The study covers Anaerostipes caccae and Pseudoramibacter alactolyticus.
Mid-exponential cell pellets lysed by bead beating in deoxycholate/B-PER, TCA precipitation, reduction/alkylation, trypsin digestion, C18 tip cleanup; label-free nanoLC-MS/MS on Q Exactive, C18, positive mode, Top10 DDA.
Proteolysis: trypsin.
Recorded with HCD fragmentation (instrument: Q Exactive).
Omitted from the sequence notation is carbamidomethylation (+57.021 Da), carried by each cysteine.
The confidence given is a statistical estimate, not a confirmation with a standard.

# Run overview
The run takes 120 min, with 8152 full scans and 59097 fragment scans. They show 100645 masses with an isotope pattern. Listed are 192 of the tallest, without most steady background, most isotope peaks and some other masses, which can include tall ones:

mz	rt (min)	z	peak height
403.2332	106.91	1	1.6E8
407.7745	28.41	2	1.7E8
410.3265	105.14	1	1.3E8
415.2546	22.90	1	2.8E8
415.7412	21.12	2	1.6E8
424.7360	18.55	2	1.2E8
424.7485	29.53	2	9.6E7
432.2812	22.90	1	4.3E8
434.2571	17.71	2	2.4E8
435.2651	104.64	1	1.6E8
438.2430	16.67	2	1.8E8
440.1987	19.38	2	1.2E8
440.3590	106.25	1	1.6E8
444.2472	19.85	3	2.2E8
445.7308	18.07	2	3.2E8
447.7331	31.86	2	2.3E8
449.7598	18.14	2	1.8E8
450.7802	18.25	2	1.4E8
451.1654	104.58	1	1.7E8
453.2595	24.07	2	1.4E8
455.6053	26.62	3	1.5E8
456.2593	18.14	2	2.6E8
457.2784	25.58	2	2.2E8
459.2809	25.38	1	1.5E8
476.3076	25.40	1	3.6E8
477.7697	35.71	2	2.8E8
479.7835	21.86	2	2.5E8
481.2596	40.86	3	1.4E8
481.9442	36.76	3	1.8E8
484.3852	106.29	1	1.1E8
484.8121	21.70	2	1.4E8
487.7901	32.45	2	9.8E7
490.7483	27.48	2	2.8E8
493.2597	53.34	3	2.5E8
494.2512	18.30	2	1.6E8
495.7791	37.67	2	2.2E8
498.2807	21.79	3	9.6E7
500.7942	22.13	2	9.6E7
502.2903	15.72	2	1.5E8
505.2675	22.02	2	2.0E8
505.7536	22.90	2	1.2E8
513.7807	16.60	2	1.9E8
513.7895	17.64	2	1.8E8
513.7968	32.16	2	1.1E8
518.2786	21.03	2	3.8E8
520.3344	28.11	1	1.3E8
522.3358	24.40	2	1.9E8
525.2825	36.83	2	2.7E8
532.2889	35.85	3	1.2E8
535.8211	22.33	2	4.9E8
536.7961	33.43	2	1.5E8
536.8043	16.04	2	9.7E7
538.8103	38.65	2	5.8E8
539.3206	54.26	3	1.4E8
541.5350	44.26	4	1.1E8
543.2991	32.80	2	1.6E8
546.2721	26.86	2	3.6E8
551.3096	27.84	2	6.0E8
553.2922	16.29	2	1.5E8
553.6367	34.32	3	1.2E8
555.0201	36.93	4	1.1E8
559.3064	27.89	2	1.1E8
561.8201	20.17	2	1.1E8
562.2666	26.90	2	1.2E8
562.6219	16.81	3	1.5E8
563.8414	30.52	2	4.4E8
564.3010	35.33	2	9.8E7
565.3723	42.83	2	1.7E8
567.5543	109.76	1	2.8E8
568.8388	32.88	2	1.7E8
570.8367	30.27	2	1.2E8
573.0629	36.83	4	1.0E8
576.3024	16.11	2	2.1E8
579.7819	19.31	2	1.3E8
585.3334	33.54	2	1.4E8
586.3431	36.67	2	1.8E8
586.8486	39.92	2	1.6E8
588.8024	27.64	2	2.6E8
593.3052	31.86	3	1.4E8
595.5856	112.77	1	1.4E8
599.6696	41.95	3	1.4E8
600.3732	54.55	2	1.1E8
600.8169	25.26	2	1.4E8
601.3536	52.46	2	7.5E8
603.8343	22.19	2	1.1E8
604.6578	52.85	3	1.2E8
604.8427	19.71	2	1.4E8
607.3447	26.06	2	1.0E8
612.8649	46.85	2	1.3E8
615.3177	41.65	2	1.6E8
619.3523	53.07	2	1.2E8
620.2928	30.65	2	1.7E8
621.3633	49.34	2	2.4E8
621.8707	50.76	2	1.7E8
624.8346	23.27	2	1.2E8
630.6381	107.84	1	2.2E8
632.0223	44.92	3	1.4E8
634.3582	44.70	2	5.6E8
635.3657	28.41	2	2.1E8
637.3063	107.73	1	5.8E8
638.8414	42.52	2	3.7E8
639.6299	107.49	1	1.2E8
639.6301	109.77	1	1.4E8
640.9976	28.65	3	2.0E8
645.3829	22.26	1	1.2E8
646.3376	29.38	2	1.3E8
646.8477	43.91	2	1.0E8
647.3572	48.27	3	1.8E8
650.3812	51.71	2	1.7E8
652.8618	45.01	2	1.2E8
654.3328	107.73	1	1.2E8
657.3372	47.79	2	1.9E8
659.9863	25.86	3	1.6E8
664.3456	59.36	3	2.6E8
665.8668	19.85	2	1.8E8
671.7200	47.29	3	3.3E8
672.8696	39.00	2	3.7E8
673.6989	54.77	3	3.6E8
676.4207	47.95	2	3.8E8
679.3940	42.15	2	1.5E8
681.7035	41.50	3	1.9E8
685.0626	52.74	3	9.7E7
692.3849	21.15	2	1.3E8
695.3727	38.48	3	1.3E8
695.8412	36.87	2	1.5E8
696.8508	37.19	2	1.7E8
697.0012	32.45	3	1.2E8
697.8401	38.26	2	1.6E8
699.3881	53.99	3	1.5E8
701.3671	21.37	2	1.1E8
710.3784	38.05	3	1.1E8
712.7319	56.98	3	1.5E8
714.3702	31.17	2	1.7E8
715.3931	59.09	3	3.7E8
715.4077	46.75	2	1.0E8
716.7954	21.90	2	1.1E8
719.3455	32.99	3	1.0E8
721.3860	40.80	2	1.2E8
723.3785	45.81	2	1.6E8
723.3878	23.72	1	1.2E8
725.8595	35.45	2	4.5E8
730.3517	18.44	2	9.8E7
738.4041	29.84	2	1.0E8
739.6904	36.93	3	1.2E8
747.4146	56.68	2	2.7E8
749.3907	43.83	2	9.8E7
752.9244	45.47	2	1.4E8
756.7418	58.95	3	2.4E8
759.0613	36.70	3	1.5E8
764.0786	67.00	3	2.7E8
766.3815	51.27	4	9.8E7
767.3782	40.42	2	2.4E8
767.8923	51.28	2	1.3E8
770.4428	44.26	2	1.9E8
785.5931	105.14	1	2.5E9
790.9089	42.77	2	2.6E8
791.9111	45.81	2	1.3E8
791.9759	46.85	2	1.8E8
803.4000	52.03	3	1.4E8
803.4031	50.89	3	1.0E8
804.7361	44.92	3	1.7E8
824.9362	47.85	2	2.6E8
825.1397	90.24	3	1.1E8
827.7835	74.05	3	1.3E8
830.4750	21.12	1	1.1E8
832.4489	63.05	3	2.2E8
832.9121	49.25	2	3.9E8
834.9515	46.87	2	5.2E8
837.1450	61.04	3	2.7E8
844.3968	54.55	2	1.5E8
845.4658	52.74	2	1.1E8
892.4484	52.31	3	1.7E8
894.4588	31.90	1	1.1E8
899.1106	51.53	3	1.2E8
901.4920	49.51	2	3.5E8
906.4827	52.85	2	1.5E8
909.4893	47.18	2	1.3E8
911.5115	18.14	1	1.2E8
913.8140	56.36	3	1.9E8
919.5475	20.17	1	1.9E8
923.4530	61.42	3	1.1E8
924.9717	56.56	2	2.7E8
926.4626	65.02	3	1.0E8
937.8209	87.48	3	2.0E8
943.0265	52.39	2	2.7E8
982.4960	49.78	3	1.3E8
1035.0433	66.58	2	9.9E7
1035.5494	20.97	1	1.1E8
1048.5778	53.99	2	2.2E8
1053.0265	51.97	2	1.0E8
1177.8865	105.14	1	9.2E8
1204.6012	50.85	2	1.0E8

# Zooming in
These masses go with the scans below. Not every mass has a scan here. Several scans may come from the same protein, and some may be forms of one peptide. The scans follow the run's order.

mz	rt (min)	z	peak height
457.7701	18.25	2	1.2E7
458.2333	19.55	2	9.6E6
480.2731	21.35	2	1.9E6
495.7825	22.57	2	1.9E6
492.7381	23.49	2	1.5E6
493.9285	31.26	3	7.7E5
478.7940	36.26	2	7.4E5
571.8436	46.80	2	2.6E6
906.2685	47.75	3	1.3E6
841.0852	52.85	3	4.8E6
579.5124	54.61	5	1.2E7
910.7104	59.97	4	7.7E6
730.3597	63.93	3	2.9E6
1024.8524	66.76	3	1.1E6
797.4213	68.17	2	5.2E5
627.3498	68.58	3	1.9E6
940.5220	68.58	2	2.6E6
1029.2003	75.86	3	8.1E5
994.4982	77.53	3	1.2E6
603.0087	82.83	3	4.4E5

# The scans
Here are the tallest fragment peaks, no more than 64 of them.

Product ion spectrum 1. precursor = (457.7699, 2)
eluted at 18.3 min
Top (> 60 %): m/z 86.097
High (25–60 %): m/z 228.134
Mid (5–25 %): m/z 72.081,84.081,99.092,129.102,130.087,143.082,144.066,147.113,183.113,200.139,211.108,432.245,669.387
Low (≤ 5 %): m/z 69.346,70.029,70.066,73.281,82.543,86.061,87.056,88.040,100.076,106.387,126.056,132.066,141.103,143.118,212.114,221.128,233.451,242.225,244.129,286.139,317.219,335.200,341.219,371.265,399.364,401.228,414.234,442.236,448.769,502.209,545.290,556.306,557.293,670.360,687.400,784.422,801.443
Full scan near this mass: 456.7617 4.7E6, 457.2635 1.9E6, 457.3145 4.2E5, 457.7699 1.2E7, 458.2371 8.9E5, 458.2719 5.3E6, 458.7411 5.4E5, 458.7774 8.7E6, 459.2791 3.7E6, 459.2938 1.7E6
Putative IDs:
1. INAAIDGLK	likely
Peak identities:
147.113: y1
317.219: y3
432.245: y4
687.400: y7
801.443: y8
401.228: y8++
228.134: b2
129.102: y1-H2O
130.087: y1-NH3
414.234: y4-H2O
669.387: y7-H2O
335.200: y7-H2O++
784.422: y8-NH3
211.108: b2-NH3
200.139: a2
448.769: parent-H2O++
143.082: internal AA
286.139: internal IDG
84.081: imm K-NH3
86.097: imm L/I
87.056: imm N
88.040: imm D

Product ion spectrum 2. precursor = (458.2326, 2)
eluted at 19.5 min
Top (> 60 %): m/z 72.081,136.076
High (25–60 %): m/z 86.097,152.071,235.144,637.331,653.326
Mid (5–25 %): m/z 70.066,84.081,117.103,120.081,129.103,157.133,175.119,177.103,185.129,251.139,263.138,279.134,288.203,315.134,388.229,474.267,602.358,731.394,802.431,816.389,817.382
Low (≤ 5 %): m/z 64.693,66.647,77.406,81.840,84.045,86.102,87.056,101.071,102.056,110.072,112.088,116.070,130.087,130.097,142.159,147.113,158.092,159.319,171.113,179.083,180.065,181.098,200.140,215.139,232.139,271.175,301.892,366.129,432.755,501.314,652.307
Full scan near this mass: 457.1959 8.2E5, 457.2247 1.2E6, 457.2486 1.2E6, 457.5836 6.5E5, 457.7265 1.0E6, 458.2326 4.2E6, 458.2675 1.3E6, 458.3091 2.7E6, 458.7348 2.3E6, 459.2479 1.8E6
Putative IDs: unknown

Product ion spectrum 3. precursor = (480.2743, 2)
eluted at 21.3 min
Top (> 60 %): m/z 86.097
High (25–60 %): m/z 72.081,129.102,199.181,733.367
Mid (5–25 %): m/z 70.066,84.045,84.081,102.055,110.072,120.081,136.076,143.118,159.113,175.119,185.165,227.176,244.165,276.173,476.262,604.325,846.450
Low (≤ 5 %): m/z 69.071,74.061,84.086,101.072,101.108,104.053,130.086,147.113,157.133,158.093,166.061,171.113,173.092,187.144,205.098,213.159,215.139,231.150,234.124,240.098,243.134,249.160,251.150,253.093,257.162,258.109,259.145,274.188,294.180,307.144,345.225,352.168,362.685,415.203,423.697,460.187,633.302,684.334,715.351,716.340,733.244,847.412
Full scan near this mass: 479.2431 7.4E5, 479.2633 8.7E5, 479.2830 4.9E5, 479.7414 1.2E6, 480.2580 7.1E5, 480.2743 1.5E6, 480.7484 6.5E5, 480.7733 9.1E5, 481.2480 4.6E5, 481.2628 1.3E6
Putative IDs:
1. LIEQMAVR	confident
Peak identities:
175.119: y1
274.188: y2
345.225: y3
476.262: y4
604.325: y5
733.367: y6
846.450: y7
227.176: b2
158.093: y1-NH3
257.162: y2-NH3
715.351: y6-H2O
716.340: y6-NH3
199.181: a2
143.118: internal AV-CO
171.113: internal AV
215.139: internal IE-CO
240.098: internal EQ-H2O
243.134: internal IE
258.109: internal EQ
460.187: internal EQMA
72.081: imm V
84.045: imm E-H2O
86.097: imm L/I
101.072: imm Q
102.055: imm E
104.053: imm M

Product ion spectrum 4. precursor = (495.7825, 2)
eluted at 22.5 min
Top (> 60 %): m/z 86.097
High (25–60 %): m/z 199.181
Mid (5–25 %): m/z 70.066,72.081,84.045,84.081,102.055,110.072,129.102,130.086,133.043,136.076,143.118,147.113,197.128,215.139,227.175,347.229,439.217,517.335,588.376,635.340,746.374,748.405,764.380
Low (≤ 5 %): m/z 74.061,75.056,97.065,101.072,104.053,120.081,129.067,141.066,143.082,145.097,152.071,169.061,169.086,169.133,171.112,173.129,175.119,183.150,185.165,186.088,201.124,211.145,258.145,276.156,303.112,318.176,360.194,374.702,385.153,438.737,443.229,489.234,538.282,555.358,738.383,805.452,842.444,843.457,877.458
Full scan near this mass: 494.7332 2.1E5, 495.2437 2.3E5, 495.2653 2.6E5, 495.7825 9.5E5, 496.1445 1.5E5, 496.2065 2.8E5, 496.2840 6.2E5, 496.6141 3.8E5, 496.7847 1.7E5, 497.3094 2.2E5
Putative IDs:
1. LLEPVYEK	confident
Peak identities:
147.113: y1
276.156: y2
439.217: y3
538.282: y4
635.340: y5
318.176: y5++
764.380: y6
877.458: y7
227.175: b2
129.102: y1-H2O
130.086: y1-NH3
258.145: y2-H2O
746.374: y6-H2O
199.181: a2
169.133: internal PV-CO
197.128: internal PV
360.194: internal PVY
489.234: internal EPVY
70.066: imm P
72.081: imm V
84.045: imm E-H2O
84.081: imm K-NH3
86.097: imm L/I
102.055: imm E
136.076: imm Y

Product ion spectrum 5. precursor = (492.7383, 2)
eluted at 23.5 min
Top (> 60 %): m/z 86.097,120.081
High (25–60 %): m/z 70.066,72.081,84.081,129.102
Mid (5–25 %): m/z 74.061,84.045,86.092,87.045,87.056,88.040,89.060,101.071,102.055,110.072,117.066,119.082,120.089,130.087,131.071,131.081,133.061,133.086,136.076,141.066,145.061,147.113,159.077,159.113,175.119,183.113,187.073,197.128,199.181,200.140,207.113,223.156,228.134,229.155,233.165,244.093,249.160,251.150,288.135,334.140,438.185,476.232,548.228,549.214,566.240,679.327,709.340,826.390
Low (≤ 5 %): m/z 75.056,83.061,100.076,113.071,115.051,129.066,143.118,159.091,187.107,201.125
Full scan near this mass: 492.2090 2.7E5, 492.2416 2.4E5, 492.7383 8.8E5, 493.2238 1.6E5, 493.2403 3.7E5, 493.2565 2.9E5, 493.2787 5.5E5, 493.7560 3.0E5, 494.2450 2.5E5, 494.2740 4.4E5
Putative IDs:
1. ASFIQCMK	confident
Peak identities:
147.113: y1
438.185: y3
566.240: y4
679.327: y5
826.390: y6
159.077: b2
129.102: y1-H2O
130.087: y1-NH3
549.214: y4-NH3
141.066: b2-H2O
288.135: b3-H2O
131.081: a2
84.045: imm Q-NH3
84.081: imm K-NH3
86.097: imm L/I
101.071: imm Q
120.081: imm F

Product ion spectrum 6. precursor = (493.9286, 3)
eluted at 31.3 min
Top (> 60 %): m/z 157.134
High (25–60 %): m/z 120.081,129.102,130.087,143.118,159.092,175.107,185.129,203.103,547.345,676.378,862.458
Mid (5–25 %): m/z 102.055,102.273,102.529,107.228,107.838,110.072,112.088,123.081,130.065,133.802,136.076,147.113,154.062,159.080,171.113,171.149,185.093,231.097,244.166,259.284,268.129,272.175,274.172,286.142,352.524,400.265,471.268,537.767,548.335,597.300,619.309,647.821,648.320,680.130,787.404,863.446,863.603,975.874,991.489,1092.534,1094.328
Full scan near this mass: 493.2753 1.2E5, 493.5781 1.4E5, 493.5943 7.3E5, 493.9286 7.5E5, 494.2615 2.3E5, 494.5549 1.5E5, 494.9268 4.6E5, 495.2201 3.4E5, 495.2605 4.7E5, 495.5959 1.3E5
Putative IDs:
1. ALTTTEWEFRPK via the M+1 peak	confident
Peak identities:
147.113: y1
244.166: y2
400.265: y3
547.345: y4
274.172: y4++
676.378: y5
862.458: y6
991.489: y7
1092.534: y8
597.300: y9++
647.821: y10++
185.129: b2
129.102: y1-H2O
130.087: y1-NH3
537.767: y8-H2O++
157.134: a2
175.107: internal TT-CO
185.093: internal TT-H2O
203.103: internal TT
231.097: internal TE
102.055: imm E
112.088: imm R-NH3
120.081: imm F
159.092: imm W
648.320: y10++ M+1

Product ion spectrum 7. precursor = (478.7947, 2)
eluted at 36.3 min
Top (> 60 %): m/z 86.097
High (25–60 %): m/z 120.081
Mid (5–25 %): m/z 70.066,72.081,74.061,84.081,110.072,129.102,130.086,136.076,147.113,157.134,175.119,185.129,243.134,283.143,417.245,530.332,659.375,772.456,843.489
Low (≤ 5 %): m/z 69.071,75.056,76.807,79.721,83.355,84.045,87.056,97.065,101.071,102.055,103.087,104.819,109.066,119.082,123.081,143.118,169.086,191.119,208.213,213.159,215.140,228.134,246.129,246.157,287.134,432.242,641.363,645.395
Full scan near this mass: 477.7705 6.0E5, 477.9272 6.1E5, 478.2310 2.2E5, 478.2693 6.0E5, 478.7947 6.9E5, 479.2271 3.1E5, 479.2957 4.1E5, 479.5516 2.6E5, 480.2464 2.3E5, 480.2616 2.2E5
Putative IDs:
1. LALEIIER	confident
Peak identities:
175.119: y1
417.245: y3
530.332: y4
659.375: y5
772.456: y6
843.489: y7
185.129: b2
287.134: y2-NH3
641.363: y5-H2O
157.134: a2
215.140: internal LE-CO
243.134: internal LE
84.045: imm E-H2O
86.097: imm L/I
102.055: imm E

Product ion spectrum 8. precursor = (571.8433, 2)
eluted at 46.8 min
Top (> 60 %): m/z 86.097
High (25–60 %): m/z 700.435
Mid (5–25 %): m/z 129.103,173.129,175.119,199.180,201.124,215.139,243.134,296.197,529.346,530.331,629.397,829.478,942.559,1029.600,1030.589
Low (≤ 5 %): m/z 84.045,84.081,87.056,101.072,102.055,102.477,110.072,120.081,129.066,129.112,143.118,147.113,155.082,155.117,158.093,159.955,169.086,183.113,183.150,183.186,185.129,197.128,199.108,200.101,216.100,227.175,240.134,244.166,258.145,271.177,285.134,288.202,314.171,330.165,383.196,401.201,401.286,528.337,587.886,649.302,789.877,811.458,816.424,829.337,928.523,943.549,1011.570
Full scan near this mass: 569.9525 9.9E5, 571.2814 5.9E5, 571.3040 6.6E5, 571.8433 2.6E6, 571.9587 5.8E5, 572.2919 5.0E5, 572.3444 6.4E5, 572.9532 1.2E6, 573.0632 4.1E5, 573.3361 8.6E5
Putative IDs:
1. ISLEAVEILR	confident
Peak identities:
175.119: y1
288.202: y2
401.286: y3
530.331: y4
629.397: y5
700.435: y6
829.478: y7
942.559: y8
1029.600: y9
201.124: b2
158.093: y1-NH3
271.177: y2-NH3
811.458: y7-H2O
1011.570: y9-H2O
183.113: b2-H2O
296.197: b3-H2O
173.129: a2
199.180: internal IL-CO
215.139: internal LE-CO
227.175: internal IL
243.134: internal LE
314.171: internal LEA
330.165: internal SLE
401.201: internal SLEA
84.045: imm E-H2O
86.097: imm L/I
102.055: imm E

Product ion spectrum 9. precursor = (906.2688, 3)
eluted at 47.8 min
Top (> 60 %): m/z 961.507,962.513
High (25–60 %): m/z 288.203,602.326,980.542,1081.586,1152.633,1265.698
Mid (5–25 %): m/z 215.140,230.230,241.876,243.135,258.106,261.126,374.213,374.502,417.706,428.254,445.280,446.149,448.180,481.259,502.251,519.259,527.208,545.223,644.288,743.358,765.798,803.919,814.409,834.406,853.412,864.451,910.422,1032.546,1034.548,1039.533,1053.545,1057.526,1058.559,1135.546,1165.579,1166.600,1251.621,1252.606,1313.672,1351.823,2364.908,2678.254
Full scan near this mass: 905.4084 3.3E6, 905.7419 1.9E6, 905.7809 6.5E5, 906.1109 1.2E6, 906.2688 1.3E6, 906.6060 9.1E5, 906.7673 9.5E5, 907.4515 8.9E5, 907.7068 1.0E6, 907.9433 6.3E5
Putative IDs: unassigned
A peptide near this m/z would explain some peaks: SGDADVVVAGGCENMSMAPYVLDQAR [z=3] - y3 374.213, b5 446.149, b6 545.223, y5 602.326, b7 644.288, b8 743.358, y7 864.451, y8 961.507, y9 1032.546

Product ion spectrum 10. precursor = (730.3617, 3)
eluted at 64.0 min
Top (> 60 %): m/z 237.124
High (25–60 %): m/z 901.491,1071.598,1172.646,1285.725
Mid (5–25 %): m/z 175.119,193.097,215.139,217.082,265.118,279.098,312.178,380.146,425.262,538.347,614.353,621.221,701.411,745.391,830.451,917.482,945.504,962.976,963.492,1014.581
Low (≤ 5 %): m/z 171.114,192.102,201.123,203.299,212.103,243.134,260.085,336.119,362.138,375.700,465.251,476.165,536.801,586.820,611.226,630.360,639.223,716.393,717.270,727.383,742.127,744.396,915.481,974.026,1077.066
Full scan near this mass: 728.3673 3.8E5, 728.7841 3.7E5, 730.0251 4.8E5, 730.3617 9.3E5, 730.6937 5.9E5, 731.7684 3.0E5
Putative IDs:
1. TYDTSDGYLTGLAEYLIHR via the M+1 peak	confident
Peak identities:
175.119: y1
312.178: y2
425.262: y3
538.347: y4
701.411: y5
830.451: y6
901.491: y7
1014.581: y8
1071.598: y9
1172.646: y10
586.820: y10++
1285.725: y11
265.118: b2
380.146: b3
716.393: y12-NH3++
362.138: b3-H2O
237.124: a2
171.114: internal GL
215.139: internal LT
217.082: internal DT
279.098: internal YD
336.119: internal DGY

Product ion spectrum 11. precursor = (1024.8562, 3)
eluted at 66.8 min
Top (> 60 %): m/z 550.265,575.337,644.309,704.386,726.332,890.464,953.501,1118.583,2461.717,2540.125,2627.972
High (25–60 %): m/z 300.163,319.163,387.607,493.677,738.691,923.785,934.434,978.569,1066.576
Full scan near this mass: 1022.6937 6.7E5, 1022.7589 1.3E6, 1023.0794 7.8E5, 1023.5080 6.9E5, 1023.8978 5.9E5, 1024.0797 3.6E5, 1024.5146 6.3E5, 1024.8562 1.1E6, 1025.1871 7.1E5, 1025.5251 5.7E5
Putative IDs:
1. GAAGATTNPVIVGNVLNQEM[+15.9949]DLWEDTLVK via the M+1 peak	possible
Peak identities:
575.337: y5
704.386: y6
890.464: y7
1118.583: y9
644.309: b8
953.501: b11

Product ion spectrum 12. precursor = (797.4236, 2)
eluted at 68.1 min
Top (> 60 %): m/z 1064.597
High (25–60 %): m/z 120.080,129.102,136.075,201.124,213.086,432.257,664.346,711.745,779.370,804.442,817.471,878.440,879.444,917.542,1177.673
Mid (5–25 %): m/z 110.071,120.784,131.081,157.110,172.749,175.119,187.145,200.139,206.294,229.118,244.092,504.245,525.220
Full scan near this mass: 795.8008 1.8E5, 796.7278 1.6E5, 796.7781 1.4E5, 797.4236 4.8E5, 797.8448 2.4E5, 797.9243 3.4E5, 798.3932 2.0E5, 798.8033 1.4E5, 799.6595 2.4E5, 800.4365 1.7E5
Putative IDs:
1. GTEELFLQLMSIGR	probable
Peak identities:
175.119: y1
432.257: y4
804.442: y7
1064.597: y9
1177.673: y10
157.110: y1-H2O
131.081: a2
120.080: imm F

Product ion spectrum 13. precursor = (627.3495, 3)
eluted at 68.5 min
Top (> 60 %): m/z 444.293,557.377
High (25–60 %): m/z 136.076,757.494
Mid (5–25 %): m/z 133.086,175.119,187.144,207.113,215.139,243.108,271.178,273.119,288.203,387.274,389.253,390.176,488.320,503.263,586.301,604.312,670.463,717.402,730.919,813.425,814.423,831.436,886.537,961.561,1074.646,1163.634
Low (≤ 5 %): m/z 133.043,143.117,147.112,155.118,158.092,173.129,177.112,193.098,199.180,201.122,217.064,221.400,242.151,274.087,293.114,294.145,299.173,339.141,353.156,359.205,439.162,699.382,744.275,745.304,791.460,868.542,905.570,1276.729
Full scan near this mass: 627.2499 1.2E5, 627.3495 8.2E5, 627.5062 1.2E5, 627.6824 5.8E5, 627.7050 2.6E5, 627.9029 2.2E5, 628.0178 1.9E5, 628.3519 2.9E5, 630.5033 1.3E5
Putative IDs:
1. TINQFLGGYESLLGVIR	confident
Peak identities:
175.119: y1
288.203: y2
387.274: y3
444.293: y4
557.377: y5
670.463: y6
757.494: y7
886.537: y8
1163.634: y11
1276.729: y12
215.139: b2
604.312: b5
831.436: b8
158.092: y1-NH3
271.178: y2-NH3
586.301: b5-H2O
699.382: b6-H2O
813.425: b8-H2O
187.144: a2
173.129: internal SL-CO
201.122: internal SL
243.108: internal NQ
293.114: internal YE
390.176: internal NQF
503.263: internal INQF
136.076: imm Y

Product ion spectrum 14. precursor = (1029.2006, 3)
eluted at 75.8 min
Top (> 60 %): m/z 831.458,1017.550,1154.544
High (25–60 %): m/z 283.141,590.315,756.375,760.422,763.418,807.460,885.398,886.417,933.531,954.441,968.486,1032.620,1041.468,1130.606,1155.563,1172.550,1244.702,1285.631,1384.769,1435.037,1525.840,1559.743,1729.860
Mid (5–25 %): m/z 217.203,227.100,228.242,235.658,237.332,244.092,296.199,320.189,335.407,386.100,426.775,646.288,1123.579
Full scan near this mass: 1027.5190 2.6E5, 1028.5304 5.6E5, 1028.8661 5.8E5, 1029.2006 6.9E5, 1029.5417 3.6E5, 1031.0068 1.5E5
Putative IDs:
1. AADHTFIESSIIADSPGQLLWAGIGDALSK via the M+2 peak	probable
Peak identities:
590.315: y6
760.422: y8
831.458: y9
1017.550: y10
1130.606: y11
1525.840: y15
763.418: y15++
756.375: b7
885.398: b8
1172.550: b11
1285.631: b12
954.441: b9-H2O
1041.468: b10-H2O
1154.544: b11-H2O
968.486: b19-H2O++
244.092: internal GDA
283.141: internal PGQ

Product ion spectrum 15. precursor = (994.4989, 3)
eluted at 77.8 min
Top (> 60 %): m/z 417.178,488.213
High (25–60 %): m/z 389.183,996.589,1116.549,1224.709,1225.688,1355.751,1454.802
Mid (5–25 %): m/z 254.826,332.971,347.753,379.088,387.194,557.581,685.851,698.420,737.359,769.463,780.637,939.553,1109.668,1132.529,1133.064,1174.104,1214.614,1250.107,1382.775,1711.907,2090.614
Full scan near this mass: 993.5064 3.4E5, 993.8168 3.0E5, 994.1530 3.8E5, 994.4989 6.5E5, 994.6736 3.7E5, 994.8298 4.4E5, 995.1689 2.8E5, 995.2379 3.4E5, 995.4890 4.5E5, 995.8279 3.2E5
Putative IDs: no reliable match

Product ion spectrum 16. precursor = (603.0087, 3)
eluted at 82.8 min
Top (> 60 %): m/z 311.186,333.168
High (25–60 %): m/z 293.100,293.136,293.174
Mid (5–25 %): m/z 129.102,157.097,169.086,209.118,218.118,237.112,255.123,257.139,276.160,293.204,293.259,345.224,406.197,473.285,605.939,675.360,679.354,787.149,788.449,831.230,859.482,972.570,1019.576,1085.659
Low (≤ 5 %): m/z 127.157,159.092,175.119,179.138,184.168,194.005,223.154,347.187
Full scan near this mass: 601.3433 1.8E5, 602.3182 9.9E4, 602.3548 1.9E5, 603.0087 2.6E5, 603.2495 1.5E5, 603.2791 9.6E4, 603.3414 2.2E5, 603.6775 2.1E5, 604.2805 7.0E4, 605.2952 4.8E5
Putative IDs:
1. GVEIWHIIAIAMQGLR	confident
Peak identities:
175.119: y1
345.224: y3
473.285: y4
675.360: y6
788.449: y7
859.482: y8
972.570: y9
1085.659: y10
157.097: b2
1019.576: b9
129.102: a2
159.092: imm W

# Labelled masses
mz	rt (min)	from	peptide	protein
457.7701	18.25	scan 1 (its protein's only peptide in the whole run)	INAAIDGLK (uncertain)	Threonylcarbamoyl-AMP synthase (E6MHQ1), if the peptide is right (rests on one peptide)
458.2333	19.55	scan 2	unassigned	-
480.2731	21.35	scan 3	LIEQMAVR	Transaldolase (B0MA59)
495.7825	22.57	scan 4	LLEPVYEK	Transaldolase (B0MA59)
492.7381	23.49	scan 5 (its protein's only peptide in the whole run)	ASFIQCMK	Glycerol dehydrogenase (B0MFV3) (rests on one peptide)
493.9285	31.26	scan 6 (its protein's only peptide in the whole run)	ALTTTEWEFRPK via the M+1 peak	Glycerol dehydrogenase (B0MFV3) (rests on one peptide)
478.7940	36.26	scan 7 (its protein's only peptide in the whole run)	LALEIIER	nth (rests on one peptide)
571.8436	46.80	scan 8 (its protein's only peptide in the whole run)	ISLEAVEILR	Farnesyl diphosphate synthase (B0MDR8) (rests on one peptide)
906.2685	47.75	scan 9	unassigned	-
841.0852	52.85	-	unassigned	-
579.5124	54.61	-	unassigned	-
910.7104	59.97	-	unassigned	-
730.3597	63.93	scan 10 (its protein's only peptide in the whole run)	TYDTSDGYLTGLAEYLIHR via the M+1 peak	Farnesyl diphosphate synthase (B0MDR8) (rests on one peptide)
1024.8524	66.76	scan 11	GAAGATTNPVIVGNVLNQEM[+15.9949]DLWEDTLVK via the M+1 peak (uncertain)	Transaldolase (B0MA59), if the peptide is right
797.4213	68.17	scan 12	GTEELFLQLMSIGR	Bifunctional chorismate mutase/prephenate dehydratase (B0MBL5)
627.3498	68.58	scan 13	TINQFLGGYESLLGVIR	Transaldolase (B0MA59)
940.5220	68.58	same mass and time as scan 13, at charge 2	TINQFLGGYESLLGVIR	Transaldolase (B0MA59)
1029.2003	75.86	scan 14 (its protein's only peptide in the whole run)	AADHTFIESSIIADSPGQLLWAGIGDALSK via the M+2 peak	Glycerol dehydrogenase (B0MFV3) (rests on one peptide)
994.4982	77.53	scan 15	unassigned	-
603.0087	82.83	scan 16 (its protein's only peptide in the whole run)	GVEIWHIIAIAMQGLR	PTS system sorbose-specific iic component (B0MJ14) (rests on one peptide)

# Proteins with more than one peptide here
- Scans 3, 4 and 13: 3 peptides of Transaldolase (ANACAC_00433, B0MA59, Anaerostipes caccae). These scans cover residues 88-95, 99-106 and 340-356 of its 366 residues. Scan 11 may belong here too.
- Scans 5, 6 and 14: 3 peptides of Glycerol dehydrogenase (ANACAC_02203, B0MFV3, Anaerostipes caccae). These scans cover residues 172-201, 355-366 and 373-380 of its 395 residues.
- Scans 8 and 10: 2 peptides of Farnesyl diphosphate synthase (ANACAC_01711, B0MDR8, Anaerostipes caccae). These scans cover residues 267-295 of its 297 residues.